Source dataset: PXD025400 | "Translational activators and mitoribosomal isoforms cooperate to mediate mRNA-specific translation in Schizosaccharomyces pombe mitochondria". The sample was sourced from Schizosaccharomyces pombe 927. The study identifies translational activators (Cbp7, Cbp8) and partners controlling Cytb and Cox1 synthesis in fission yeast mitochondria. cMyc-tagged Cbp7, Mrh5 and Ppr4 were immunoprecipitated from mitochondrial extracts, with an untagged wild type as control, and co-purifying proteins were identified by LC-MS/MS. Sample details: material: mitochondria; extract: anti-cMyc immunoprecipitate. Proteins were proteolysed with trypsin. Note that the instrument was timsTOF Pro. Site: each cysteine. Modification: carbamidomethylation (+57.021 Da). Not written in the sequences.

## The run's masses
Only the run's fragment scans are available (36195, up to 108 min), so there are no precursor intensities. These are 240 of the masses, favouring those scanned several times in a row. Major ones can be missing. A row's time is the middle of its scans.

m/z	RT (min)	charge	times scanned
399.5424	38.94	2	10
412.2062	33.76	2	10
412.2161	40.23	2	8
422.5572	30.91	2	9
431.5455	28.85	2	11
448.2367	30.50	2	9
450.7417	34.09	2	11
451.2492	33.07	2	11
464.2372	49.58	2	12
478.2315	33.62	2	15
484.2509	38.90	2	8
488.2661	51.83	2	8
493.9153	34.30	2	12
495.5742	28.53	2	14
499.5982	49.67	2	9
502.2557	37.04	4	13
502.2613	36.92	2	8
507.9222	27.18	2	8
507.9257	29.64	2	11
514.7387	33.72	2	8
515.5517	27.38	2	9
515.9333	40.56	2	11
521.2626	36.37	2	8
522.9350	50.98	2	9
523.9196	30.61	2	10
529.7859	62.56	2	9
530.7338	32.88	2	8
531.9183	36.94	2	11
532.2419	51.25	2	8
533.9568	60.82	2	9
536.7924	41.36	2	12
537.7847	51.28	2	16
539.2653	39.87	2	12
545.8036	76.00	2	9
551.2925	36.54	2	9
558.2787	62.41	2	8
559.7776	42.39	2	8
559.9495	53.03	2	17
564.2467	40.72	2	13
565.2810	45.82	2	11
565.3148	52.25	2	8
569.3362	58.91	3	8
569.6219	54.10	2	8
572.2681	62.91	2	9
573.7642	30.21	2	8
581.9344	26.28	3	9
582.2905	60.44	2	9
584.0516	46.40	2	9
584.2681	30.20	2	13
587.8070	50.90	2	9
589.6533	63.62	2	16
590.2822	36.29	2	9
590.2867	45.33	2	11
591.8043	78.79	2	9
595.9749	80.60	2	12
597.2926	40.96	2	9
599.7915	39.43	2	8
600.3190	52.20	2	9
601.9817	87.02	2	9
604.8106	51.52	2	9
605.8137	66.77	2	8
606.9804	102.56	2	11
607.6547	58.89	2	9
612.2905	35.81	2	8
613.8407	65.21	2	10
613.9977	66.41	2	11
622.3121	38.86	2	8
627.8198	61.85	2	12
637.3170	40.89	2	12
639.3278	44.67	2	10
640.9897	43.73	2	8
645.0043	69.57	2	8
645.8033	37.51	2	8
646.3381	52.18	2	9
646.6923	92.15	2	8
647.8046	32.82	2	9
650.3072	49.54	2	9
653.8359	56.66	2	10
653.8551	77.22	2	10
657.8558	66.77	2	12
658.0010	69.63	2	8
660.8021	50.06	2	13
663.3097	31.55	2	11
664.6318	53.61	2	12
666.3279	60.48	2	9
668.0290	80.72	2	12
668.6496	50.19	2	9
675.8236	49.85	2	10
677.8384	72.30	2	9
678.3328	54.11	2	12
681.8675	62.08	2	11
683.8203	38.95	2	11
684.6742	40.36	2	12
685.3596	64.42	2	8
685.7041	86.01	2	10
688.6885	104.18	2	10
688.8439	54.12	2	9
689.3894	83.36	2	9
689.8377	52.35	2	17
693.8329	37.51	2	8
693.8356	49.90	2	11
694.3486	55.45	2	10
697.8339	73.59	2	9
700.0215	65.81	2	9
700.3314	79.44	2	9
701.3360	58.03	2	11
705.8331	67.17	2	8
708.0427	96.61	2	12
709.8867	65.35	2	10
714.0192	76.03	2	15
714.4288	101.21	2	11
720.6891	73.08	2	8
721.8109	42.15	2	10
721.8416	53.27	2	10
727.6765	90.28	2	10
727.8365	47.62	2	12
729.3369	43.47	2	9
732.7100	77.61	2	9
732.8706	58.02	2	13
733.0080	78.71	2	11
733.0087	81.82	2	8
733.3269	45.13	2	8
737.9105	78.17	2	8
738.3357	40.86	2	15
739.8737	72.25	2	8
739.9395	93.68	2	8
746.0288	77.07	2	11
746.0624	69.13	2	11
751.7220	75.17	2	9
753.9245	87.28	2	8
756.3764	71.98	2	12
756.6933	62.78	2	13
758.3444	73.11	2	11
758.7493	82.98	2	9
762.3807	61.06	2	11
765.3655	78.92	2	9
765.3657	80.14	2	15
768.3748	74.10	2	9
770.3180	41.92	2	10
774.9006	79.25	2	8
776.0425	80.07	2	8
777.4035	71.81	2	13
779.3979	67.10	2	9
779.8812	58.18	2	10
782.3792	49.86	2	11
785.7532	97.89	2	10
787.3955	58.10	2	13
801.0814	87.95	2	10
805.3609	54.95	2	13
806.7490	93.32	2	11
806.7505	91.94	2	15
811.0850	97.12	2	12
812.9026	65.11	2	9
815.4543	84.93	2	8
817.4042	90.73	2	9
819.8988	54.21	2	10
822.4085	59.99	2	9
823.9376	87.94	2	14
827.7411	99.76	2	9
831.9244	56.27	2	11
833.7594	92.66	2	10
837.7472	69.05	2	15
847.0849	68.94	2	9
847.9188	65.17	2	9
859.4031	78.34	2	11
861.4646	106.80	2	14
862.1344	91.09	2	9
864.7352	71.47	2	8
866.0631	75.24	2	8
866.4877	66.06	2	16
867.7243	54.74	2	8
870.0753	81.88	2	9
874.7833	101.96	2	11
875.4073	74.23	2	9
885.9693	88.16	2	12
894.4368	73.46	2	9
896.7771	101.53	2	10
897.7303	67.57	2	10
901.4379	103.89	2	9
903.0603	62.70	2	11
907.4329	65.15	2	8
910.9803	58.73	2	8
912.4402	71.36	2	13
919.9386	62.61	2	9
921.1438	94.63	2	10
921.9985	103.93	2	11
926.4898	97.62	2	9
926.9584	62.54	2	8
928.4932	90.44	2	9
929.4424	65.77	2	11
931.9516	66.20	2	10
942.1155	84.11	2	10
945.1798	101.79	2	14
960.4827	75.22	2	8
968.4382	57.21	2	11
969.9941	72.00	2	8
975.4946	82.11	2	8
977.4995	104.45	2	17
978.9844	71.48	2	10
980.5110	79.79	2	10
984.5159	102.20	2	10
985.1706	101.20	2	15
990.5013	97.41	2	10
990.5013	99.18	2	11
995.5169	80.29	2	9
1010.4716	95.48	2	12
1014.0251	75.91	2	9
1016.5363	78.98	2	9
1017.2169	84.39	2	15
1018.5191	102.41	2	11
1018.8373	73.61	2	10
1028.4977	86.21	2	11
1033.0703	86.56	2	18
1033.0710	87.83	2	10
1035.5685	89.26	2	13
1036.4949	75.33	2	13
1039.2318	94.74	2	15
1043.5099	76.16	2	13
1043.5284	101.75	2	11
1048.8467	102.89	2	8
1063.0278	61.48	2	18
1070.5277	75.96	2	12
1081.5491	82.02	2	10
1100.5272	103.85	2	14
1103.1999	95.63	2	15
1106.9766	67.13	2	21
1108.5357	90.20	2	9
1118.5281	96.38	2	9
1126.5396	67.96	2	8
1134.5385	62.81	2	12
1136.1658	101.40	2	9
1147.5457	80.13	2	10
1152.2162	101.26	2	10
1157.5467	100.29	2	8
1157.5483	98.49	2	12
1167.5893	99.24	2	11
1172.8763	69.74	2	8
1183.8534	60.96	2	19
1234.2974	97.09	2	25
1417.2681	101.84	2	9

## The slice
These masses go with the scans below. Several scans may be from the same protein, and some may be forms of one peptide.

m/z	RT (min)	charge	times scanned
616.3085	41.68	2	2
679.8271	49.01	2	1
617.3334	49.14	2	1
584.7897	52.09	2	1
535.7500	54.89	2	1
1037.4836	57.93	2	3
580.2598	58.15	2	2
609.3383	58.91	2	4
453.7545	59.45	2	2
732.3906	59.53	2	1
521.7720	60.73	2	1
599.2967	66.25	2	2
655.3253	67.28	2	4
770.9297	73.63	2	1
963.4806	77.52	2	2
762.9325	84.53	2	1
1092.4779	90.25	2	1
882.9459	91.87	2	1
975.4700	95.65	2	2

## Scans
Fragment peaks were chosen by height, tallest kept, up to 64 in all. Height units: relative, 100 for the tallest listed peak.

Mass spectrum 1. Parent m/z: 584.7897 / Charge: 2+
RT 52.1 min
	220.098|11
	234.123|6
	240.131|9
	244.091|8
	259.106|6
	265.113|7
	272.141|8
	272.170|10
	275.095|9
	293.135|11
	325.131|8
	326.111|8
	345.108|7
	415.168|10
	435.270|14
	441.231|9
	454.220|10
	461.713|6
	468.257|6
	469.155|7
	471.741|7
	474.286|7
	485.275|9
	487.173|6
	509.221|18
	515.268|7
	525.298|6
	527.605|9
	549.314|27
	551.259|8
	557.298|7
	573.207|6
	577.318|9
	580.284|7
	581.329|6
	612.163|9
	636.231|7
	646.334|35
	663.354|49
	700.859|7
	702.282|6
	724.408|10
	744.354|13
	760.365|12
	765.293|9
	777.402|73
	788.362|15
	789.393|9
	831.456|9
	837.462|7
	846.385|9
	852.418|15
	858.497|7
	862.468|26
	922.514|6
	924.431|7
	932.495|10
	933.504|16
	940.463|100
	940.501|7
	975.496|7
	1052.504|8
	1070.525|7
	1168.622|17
Possible sequences:
1. VEYNNNFIR: 0.95
Source protein: Uncharacterized transporter C36.03c (SPBC36.03c, O59700)
Fragment ions: 940.463 (y7); 777.402 (y6); 663.354 (y5); 646.334 (y5-NH3); 549.314 (y4); 435.270 (y3); 760.365 (y6-NH3)

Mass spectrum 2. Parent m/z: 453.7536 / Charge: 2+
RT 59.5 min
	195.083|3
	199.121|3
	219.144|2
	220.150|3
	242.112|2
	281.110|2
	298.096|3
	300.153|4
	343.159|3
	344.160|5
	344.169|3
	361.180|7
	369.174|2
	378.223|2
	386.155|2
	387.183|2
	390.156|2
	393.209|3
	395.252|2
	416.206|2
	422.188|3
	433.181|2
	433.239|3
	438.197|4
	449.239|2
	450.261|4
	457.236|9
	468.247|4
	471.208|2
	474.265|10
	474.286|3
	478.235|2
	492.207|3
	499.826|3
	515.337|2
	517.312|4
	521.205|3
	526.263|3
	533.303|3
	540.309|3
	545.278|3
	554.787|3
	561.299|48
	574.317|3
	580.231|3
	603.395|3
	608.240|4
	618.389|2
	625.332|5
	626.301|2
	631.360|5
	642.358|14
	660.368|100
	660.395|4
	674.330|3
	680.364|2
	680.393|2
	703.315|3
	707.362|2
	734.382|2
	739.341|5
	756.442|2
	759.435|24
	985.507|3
Possible sequences:
1. FVVSLGER: 0.99
Source protein: 26S proteasome regulatory subunit 7 homolog (rpt1, O42931)
Fragment ions: 660.368 (y6); 561.299 (y5); 759.435 (y7); 642.358 (y6-H2O); 474.265 (y4); 457.236 (y4-NH3); 361.180 (y3); 344.160 (y3-NH3); 300.153 (int(LGE)); 433.239 (b4); 387.183 (int(SLGE))

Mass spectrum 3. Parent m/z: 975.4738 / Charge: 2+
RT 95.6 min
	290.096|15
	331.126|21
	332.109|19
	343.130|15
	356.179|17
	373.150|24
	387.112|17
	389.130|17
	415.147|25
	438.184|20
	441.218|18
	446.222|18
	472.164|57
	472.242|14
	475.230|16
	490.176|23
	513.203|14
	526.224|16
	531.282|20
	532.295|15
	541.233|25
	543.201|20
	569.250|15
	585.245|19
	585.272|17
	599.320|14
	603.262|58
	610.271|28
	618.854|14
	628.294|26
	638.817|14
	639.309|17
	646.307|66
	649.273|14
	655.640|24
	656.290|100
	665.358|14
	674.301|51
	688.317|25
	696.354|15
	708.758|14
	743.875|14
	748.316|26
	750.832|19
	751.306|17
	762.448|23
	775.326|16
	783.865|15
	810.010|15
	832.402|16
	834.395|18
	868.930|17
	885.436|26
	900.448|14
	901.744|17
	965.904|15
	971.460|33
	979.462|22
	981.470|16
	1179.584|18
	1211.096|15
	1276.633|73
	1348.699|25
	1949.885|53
Possible sequences:
1. ESDTGLAPISFWDVAADR: 0.99
Source protein: 26S proteasome regulatory subunit 7 homolog (rpt1, O42931)
Fragment ions: 656.290 (b7-H2O); 1276.633 (y11); 646.307 (y6); 603.262 (b6); 472.164 (b5-H2O); 674.301 (b7); 971.460 (b10); 628.294 (y6-H2O); 415.147 (b4-H2O); 490.176 (b5); 979.462 (y8); 531.282 (y5); 332.109 (b3); 585.245 (b6-H2O); 1179.584 (y10); 832.402 (y7); 638.817 (y11++)

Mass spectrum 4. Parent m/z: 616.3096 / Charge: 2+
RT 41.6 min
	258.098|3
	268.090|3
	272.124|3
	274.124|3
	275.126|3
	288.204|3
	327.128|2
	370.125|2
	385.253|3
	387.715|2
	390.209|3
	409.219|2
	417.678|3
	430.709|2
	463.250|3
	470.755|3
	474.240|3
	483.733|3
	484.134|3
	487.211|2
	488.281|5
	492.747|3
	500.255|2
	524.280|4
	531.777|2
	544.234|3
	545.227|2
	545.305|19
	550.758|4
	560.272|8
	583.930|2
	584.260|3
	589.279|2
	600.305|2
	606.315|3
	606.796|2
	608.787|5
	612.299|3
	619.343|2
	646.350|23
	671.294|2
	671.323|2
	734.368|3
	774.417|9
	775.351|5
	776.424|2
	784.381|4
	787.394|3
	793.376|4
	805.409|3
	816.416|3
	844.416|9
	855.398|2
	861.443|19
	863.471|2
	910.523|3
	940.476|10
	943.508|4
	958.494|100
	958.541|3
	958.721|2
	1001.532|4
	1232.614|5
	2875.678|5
Possible sequences:
1. LCPSQTGAELR: 0.99
Source protein: 26S proteasome regulatory subunit 7 homolog (rpt1, O42931)
Fragment ions: 958.494 (y9); 646.350 (y6); 861.443 (y8); 545.305 (y5); 940.476 (y9-H2O); 844.416 (y8-NH3); 774.417 (y7); 488.281 (y4); 550.758 (y10-H2O++); 288.204 (y2); 274.124 (b2); 470.755 (y9-H2O++); 387.715 (y7++)

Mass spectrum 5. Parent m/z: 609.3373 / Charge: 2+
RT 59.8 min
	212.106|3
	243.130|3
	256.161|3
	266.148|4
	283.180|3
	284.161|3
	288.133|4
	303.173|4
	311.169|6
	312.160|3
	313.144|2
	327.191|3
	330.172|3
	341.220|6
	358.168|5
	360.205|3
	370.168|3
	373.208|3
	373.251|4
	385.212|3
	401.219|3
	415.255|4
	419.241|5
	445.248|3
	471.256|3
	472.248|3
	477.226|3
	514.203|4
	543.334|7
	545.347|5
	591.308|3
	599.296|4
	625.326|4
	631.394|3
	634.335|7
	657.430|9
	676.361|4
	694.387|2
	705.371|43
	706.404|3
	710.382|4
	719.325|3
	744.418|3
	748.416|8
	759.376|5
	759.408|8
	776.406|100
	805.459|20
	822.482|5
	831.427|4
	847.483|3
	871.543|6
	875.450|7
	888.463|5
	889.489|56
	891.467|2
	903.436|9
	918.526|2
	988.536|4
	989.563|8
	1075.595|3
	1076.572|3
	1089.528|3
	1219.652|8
Possible sequences:
1. AASVIAANTIMR: 0.99
Source protein: Uncharacterized transporter C36.03c (SPBC36.03c, O59700)
Fragment ions: 776.406 (y7); 889.489 (y8); 705.371 (y6); 634.335 (y5); 311.169 (b4-H2O); 759.376 (y7-NH3); 358.168 (int(AANT)); 419.241 (y3); 212.106 (b3-H2O); 1075.595 (y10); 445.248 (y8++)

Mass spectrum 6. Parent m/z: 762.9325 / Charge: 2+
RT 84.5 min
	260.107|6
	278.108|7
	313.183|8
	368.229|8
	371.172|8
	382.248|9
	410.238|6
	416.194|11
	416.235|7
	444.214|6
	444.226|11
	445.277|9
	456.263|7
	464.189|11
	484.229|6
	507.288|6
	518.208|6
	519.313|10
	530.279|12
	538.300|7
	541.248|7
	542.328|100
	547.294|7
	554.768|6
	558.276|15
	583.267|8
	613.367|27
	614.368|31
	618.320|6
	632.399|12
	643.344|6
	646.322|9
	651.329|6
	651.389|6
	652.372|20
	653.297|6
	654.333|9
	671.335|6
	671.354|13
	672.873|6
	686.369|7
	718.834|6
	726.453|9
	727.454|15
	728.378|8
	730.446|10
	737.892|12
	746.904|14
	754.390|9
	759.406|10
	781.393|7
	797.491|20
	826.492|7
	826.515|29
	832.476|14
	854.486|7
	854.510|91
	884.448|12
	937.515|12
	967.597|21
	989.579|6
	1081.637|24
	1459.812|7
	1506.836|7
Possible sequences:
1. AALGMNIGALAPQLGK: 0.99
Source protein: Protein phosphatase PP2A regulatory subunit A (paa1, Q9UT08)
Fragment ions: 542.328 (y5); 854.510 (y9); 613.367 (y6); 1081.637 (y11); 967.597 (y10); 797.491 (y8); 558.276 (b6); 671.354 (b7); 530.279 (a6); 416.194 (int(LGMN)); 444.226 (b5); 726.453 (y7); 445.277 (y4); 654.333 (b7-NH3); 313.183 (b4); 728.378 (b8); 416.235 (a5); 541.248 (b6-NH3); 781.393 (b9-H2O); 410.238 (int(LAPQ))

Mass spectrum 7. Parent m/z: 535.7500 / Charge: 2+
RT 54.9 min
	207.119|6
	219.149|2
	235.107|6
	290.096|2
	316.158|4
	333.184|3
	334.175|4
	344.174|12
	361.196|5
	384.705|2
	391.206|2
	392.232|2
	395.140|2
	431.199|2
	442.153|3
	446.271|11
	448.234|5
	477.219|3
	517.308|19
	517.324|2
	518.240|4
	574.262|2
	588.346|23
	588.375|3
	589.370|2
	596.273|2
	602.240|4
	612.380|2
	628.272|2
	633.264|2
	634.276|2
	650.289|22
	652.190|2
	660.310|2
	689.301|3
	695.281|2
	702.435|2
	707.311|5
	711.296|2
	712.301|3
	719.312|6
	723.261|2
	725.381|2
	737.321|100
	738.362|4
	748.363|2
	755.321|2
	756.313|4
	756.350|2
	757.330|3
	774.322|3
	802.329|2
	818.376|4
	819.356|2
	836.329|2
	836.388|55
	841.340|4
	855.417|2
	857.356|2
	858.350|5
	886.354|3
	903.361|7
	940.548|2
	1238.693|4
Possible sequences:
1. SFVSDSSWR: 0.99
Source protein: Protein phosphatase PP2A regulatory subunit A (paa1, Q9UT08)
Fragment ions: 737.321 (y6); 836.388 (y7); 650.289 (y5); 344.174 (y2-NH3); 719.312 (y6-H2O); 235.107 (b2); 361.196 (y2); 448.234 (y3); 818.376 (y7-H2O); 518.240 (y4-NH3); 334.175 (b3); 819.356 (y7-NH3); 431.199 (y3-NH3); 633.264 (y5-NH3); 290.096 (int(SDS))

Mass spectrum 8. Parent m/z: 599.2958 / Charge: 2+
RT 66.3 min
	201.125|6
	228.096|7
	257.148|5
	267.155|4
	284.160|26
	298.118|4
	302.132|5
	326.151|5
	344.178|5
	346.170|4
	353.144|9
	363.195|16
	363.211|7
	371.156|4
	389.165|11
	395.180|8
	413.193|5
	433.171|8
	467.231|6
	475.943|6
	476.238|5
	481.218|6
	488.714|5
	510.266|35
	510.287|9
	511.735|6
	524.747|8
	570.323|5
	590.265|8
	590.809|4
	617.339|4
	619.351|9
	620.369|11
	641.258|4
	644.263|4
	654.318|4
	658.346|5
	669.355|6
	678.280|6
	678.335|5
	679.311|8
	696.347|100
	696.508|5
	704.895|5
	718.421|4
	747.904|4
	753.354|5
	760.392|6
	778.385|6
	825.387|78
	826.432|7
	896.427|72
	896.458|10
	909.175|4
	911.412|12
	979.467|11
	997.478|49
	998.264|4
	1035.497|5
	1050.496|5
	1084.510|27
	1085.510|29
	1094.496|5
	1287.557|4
Possible sequences:
1. LSTAEWFTSR: 0.99
Source protein: Protein phosphatase PP2A regulatory subunit A (paa1, Q9UT08)
Fragment ions: 696.347 (y5); 825.387 (y6); 896.427 (y7); 997.478 (y8); 510.266 (y4); 1085.510 (y9 M+1); 1084.510 (y9); 284.160 (b3-H2O); 363.195 (y3); 979.467 (y8-H2O); 389.165 (int(STAE)); 679.311 (y5-NH3); 201.125 (b2); 413.193 (y6++); 678.335 (y5-H2O); 346.170 (y3-NH3)

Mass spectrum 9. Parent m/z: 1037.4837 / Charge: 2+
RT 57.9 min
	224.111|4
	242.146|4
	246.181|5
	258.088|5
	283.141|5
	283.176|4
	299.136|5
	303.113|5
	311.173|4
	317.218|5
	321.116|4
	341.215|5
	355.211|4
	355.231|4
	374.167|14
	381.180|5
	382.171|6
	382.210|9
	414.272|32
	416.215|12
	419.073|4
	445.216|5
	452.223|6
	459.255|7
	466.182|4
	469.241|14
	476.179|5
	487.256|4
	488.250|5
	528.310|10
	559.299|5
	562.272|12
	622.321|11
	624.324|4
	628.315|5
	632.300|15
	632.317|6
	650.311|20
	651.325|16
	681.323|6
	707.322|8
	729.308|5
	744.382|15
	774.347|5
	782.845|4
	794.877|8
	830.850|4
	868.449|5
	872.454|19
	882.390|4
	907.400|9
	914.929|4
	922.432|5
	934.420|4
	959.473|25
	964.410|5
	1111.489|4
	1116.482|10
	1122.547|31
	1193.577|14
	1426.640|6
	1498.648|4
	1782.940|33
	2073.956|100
Possible sequences:
1. ASSAGLYCAAYSQSENPAVK: 0.99
Source protein: Protein phosphatase PP2A regulatory subunit A (paa1, Q9UT08)
Fragment ions: 2073.956 (p); 414.272 (y4); 1122.547 (y10); 959.473 (y9); 650.311 (b7); 872.454 (y8); 744.382 (y7); 632.300 (b7-H2O); 1193.577 (y11); 469.241 (b6-H2O); 374.167 (b5); 622.321 (a7); 528.310 (y5); 382.210 (int(NPAV)); 459.255 (a6); 303.113 (int(CAA)); 299.136 (b4-H2O); 317.218 (y3); 246.181 (y2); 283.141 (int(NPA)); 487.256 (b6); 934.420 (b10-H2O); 914.929 (y17++)

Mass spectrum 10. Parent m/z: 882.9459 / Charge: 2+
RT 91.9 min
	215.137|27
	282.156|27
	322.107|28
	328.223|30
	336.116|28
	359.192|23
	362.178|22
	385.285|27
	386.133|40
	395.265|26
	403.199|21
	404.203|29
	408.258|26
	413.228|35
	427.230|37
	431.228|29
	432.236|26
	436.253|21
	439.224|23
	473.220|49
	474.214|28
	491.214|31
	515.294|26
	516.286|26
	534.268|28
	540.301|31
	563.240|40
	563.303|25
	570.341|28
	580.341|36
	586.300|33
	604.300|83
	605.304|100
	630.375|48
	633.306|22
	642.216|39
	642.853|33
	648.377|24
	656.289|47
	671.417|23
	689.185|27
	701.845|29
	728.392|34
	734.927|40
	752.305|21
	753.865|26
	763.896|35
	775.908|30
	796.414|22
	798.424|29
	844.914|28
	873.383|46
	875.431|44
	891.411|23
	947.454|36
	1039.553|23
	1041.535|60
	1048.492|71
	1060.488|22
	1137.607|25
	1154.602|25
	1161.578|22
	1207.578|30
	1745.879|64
Possible sequences:
1. TM[+15.9949]LELITQLDGFDPR: 0.85
2. something else: 0.15
Source protein: 26S proteasome regulatory subunit 7 homolog (rpt1, O42931)
Fragment ions: 604.300 (b5); 1048.492 (y9); 947.454 (y8); 586.300 (b5-H2O); 491.214 (b4); 540.301 (b5-CH4SO); 534.268 (y4); 362.178 (b3); 1161.578 (y10)

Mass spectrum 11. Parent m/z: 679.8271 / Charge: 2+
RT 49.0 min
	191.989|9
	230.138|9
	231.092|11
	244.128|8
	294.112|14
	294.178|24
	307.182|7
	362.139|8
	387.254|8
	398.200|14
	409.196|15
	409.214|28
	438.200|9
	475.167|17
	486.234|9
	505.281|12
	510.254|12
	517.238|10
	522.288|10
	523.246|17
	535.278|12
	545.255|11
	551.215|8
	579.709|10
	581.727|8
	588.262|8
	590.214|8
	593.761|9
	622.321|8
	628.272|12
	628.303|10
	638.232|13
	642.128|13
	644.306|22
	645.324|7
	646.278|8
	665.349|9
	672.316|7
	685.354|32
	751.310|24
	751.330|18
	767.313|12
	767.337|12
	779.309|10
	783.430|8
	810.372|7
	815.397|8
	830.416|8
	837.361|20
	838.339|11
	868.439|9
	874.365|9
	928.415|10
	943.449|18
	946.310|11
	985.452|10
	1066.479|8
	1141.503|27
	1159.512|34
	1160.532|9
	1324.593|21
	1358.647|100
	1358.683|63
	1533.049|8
Possible sequences:
1. AKSEEEYIDFK: 0.99
Source protein: Uncharacterized transporter C36.03c (SPBC36.03c, O59700)
Fragment ions: 1358.647 (p); 1159.512 (y9); 685.354 (y5); 1141.503 (y9-H2O); 294.178 (y2); 644.306 (y10++); 837.361 (b7); 475.167 (int(SEEE)); 398.200 (b4-H2O); 545.255 (b5); 522.288 (y4)

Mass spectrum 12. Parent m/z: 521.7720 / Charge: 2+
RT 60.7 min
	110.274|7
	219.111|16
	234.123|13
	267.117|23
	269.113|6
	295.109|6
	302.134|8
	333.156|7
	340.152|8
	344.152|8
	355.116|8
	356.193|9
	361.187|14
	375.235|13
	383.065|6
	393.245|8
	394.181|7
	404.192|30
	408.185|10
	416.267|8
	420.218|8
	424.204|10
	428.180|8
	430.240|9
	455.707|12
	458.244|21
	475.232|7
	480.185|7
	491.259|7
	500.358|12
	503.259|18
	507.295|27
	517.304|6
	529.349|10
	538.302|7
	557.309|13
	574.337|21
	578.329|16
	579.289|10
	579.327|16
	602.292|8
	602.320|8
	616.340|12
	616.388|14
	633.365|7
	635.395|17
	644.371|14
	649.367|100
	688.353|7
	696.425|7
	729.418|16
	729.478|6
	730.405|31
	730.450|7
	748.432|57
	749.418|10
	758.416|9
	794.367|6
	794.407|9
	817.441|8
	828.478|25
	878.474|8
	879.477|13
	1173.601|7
Possible sequences:
1. YMVAANFVK: 0.99
Source protein: Protein phosphatase PP2A regulatory subunit A (paa1, Q9UT08)
Fragment ions: 649.367 (y6); 748.432 (y7); 404.192 (int(AANF)); 507.295 (y4); 267.117 (a2); 578.329 (y5); 361.187 (int(NFV)); 879.477 (y8); 356.193 (int(VAAN)); 393.245 (y3); 333.156 (int(ANF)); 394.181 (b3); 295.109 (b2)

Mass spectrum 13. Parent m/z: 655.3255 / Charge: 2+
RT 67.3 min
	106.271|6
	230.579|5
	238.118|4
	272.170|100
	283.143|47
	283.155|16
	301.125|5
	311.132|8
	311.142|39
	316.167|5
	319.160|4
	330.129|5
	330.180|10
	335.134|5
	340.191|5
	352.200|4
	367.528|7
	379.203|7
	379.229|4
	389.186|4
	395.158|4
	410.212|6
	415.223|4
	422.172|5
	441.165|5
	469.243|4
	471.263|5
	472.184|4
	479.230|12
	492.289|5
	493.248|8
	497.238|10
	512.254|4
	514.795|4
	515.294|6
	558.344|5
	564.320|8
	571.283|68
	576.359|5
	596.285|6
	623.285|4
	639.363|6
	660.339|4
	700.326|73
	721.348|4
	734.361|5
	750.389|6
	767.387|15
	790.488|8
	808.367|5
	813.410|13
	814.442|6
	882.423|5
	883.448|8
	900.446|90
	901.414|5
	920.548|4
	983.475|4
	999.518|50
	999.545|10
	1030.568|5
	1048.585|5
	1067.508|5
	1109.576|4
Possible sequences:
1. FYVSLEPSDPR: 0.99
Source protein: Uncharacterized transporter C36.03c (SPBC36.03c, O59700)
Fragment ions: 272.170 (y2); 900.446 (y8); 700.326 (y6); 571.283 (y5); 999.518 (y9); 283.143 (a2); 311.142 (b2); 813.410 (y7); 479.230 (b4-H2O); 497.238 (b4); 410.212 (b3); 882.423 (y8-H2O); 721.348 (b6-H2O); 469.243 (a4)

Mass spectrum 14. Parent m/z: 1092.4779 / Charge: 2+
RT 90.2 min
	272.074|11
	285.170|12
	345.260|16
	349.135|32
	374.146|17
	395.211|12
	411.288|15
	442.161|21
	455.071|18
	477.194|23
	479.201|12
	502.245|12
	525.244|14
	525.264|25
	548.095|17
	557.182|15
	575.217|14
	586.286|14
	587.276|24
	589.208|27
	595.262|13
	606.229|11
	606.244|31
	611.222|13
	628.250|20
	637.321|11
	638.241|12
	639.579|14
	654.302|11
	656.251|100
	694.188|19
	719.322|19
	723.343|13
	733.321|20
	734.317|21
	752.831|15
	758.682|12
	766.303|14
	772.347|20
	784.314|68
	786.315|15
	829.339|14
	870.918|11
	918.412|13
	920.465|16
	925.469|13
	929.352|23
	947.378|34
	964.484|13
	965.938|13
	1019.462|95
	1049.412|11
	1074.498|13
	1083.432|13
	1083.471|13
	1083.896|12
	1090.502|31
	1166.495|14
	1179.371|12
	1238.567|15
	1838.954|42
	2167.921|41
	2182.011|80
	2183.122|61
Possible sequences:
1. DNDPDVQYFATQALEQTND: 0.99
Source protein: Protein phosphatase PP2A regulatory subunit A (paa1, Q9UT08)
Fragment ions: 656.251 (b6); 1019.462 (y9); 784.314 (b7); 947.378 (b8); 349.135 (y3); 1090.502 (y10); 606.244 (y5); 589.208 (y5-NH3); 477.194 (y4); 929.352 (b8-H2O); 442.161 (b4); 772.347 (y7-H2O); 719.322 (y6); 557.182 (b5); 766.303 (b7-H2O); 918.412 (y8); 1083.471 (p-H2O++); 638.241 (b6-H2O)

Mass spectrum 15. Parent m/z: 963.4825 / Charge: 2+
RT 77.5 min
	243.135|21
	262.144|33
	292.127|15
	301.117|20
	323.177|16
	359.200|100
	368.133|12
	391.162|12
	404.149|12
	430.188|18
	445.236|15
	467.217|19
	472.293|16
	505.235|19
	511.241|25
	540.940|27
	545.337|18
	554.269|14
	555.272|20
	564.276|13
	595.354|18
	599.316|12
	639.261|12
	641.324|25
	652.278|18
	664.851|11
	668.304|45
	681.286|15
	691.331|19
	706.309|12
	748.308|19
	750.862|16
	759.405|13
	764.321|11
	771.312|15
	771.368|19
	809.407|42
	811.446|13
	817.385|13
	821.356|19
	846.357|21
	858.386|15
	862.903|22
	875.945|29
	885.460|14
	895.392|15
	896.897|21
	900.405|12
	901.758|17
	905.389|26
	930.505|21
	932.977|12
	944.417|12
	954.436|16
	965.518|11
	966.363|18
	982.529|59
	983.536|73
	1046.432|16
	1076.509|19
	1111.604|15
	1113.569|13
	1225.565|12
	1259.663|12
Possible sequences:
1. YVYQNFEPGENLIPSR: 0.90
Source protein: Vacuole membrane protein hfl11 (hfl1, Q09906)
Fragment ions: 359.200 (y3); 983.536 (y9 M+1); 982.529 (y9); 668.304 (b5); 301.117 (int(GEN)); 472.293 (y4); 750.862 (y13++); 554.269 (b4); 811.446 (y7-NH3); 391.162 (int(NFE)); 944.417 (b7); 965.518 (y9-NH3)

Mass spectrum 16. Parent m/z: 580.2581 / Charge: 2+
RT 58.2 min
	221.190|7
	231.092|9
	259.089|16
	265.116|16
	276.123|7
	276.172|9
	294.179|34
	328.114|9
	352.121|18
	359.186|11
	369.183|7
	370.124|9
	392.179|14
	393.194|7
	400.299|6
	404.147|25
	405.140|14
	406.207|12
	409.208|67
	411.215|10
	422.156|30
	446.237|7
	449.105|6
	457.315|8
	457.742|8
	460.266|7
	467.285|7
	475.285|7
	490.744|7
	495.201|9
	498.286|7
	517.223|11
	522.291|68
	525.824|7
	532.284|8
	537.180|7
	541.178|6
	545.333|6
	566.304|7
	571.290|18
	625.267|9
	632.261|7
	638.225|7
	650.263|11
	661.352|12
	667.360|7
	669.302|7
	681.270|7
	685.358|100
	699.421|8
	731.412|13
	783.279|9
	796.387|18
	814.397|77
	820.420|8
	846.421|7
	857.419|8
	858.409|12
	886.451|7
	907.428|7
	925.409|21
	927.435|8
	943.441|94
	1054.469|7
Relative to scan 11, the neutral mass is about 199.14 Da lighter. The peaks in common include scan 11's y2, y4 and y5. Shifted by that mass: scan 11's b7 to 638.225 (b5 here).
Possible sequences:
1. SEEEYIDFK: 0.99
Source protein: Uncharacterized transporter C36.03c (SPBC36.03c, O59700)
Fragment ions: 685.358 (y5); 943.441 (y7); 814.397 (y6); 522.291 (y4); 409.208 (y3); 294.179 (y2); 422.156 (int(EEY)); 404.147 (int(EEY-H2O)); 796.387 (y6-H2O); 392.179 (y3-NH3); 276.172 (y2-H2O); 328.114 (b3-H2O); 638.225 (b5); 1054.469 (y8-H2O)

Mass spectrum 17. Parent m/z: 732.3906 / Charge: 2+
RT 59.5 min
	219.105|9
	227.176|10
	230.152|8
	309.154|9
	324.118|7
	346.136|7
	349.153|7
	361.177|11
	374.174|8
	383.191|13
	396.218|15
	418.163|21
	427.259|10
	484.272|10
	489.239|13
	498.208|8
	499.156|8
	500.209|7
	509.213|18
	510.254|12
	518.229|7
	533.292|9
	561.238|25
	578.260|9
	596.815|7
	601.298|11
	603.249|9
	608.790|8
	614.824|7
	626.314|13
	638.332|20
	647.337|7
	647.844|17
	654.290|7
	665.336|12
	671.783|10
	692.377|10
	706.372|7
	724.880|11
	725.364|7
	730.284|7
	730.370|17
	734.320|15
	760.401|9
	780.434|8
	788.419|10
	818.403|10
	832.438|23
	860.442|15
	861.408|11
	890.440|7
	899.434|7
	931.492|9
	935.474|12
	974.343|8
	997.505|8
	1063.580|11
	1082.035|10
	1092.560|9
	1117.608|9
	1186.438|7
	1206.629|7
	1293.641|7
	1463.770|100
Possible sequences:
1. VATEKDFLDAVQK: 0.90
Source protein: 26S proteasome regulatory subunit 7 homolog (rpt1, O42931)
Fragment ions: 1463.770 (p); 638.332 (y11-H2O++); 626.314 (b6-H2O); 383.191 (b4-H2O); 935.474 (y8); 510.254 (b9++); 1063.580 (y9); 596.815 (y10++); 647.337 (y11++)

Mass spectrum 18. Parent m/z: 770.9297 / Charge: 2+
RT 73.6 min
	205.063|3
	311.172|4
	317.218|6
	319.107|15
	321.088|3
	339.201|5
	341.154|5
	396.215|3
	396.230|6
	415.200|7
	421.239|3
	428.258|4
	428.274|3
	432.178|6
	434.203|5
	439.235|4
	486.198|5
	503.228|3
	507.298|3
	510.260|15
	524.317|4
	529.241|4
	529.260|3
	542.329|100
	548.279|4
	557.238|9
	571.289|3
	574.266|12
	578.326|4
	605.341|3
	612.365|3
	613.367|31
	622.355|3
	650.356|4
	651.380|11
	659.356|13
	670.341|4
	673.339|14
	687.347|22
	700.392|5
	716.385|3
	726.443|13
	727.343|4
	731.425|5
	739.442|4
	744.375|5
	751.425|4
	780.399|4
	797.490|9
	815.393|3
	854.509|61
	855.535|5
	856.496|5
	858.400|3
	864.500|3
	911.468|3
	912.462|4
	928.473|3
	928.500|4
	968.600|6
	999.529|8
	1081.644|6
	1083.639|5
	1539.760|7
Relative to scan 6, the neutral mass is about 15.99 Da heavier. The peaks in common include that scan's y5, y6, y7, y8, y9 and y11. Shifted by that mass: scan 6's b6 to 574.266, b7 to 687.347, b8 to 744.375.
Possible sequences:
1. AALGM[+15.9949]NIGALAPQLGK: 0.99
Source protein: Protein phosphatase PP2A regulatory subunit A (paa1, Q9UT08)
Fragment ions: 542.329 (y5); 854.509 (y9); 613.367 (y6); 687.347 (b7); 319.107 (int(GM[+15.9949]N)); 726.443 (y7); 659.356 (a7); 574.266 (b6); 797.490 (y8); 557.238 (b6-NH3); 999.529 (b11); 1081.644 (y11); 317.218 (y3); 744.375 (b8); 339.201 (int(PQL)); 727.343 (b8-NH3); 928.500 (b10); 911.468 (b10-NH3); 205.063 (int(GM[+15.9949]))

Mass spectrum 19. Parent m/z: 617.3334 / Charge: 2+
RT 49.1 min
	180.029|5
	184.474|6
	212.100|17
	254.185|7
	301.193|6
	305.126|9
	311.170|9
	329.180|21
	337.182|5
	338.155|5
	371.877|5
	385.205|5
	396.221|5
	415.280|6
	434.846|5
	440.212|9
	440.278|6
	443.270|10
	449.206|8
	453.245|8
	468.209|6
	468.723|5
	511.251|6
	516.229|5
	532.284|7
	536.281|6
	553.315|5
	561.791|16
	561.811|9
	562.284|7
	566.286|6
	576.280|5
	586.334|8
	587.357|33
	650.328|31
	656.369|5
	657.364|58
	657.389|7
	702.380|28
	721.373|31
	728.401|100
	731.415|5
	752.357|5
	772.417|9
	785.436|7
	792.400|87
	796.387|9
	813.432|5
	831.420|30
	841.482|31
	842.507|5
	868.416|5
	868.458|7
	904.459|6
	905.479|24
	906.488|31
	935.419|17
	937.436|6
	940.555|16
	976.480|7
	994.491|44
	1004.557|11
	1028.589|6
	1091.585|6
Relative to scan 5, the neutral mass is about 15.99 Da heavier. Shifted by that mass, divided by the ion's charge: that scan's y5 to 650.328, y6 to 721.373, y7 to 792.400, y8 to 905.479, y8++ to 453.245.
Possible sequences:
1. AASVIAANTIM[+15.9949]R: 0.99
Source protein: Uncharacterized transporter C36.03c (SPBC36.03c, O59700)
Fragment ions: 728.401 (y7-CH4SO); 792.400 (y7); 657.364 (y6-CH4SO); 650.328 (y5); 841.482 (y8-CH4SO); 721.373 (y6); 905.479 (y8); 329.180 (b4); 212.100 (b3-H2O); 940.555 (y9-CH4SO); 1004.557 (y9); 305.126 (y2-NH3); 311.170 (b4-H2O); 453.245 (y8++); 536.281 (y4); 1091.585 (y10)

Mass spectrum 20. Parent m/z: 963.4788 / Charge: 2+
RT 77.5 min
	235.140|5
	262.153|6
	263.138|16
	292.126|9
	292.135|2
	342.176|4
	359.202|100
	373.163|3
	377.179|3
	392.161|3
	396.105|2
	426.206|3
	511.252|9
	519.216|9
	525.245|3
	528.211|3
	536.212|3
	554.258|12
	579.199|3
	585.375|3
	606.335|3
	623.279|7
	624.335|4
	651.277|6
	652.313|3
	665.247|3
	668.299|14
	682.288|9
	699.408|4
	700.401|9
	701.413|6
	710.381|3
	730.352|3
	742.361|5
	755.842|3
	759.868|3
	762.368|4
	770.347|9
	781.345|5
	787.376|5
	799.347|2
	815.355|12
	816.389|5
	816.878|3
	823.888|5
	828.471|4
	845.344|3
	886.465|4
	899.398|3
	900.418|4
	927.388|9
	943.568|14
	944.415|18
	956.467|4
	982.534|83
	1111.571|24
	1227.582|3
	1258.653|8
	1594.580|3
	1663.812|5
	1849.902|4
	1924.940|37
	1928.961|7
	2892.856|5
The same precursor as scan 15 and at about the same time. The peaks in common include that scan's b4, b5, b7, y3 and y9.
Possible sequences:
1. YVYQNFEPGENLIPSR: 0.99
Source protein: Vacuole membrane protein hfl11 (hfl1, Q09906)
Fragment ions: 359.202 (y3); 982.534 (y9); 1111.571 (y10); 944.415 (b7); 263.138 (b2); 668.299 (b5); 554.258 (b4); 511.252 (int(PGENL)); 927.388 (b7-NH3); 1258.653 (y11); 651.277 (b5-NH3); 262.153 (y2); 823.888 (y14-NH3++); 1663.812 (y14); 235.140 (a2); 742.361 (y13-NH3++); 624.335 (int(PGENLI)); 342.176 (y3-NH3); 699.408 (y6); 828.471 (y7); 426.206 (b3); 585.375 (y5)

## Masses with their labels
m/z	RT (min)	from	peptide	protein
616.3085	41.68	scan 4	LCPSQTGAELR	rpt1
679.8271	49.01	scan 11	AKSEEEYIDFK	SPBC36.03c
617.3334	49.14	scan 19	AASVIAANTIM[+15.9949]R	SPBC36.03c
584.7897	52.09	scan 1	VEYNNNFIR	SPBC36.03c
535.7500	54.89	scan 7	SFVSDSSWR	paa1
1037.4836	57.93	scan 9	ASSAGLYCAAYSQSENPAVK	paa1
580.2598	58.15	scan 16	SEEEYIDFK	SPBC36.03c
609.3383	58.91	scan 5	AASVIAANTIMR	SPBC36.03c
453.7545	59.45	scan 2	FVVSLGER	rpt1
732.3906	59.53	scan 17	VATEKDFLDAVQK	rpt1
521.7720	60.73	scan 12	YMVAANFVK	paa1
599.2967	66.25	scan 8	LSTAEWFTSR	paa1
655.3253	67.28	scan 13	FYVSLEPSDPR	SPBC36.03c
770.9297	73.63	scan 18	AALGM[+15.9949]NIGALAPQLGK	paa1
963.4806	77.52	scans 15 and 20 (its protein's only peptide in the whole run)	YVYQNFEPGENLIPSR	hfl1 (rests on one peptide)
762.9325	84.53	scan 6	AALGMNIGALAPQLGK	paa1
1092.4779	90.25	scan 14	DNDPDVQYFATQALEQTND	paa1
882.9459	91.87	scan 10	TM[+15.9949]LELITQLDGFDPR	rpt1
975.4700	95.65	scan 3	ESDTGLAPISFWDVAADR	rpt1

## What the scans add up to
- Scans 1, 5, 11, 13, 16 and 19: 5 peptides of Uncharacterized transporter C36.03c (SPBC36.03c, O59700). These scans cover residues 76-86, 291-310 and 469-480 of its 538 residues.
- Scans 2, 3, 4, 10 and 17: 5 peptides of 26S proteasome regulatory subunit 7 homolog (rpt1, O42931). These scans cover residues 69-86, 125-132, 302-316, 380-390 and 407-419 of its 438 residues.
- Scans 6, 7, 8, 9, 12, 14 and 18: 6 peptides of Protein phosphatase PP2A regulatory subunit A (paa1, Q9UT08). These scans cover residues 135-164, 252-260, 263-271, 341-356 and 572-590 of its 590 residues.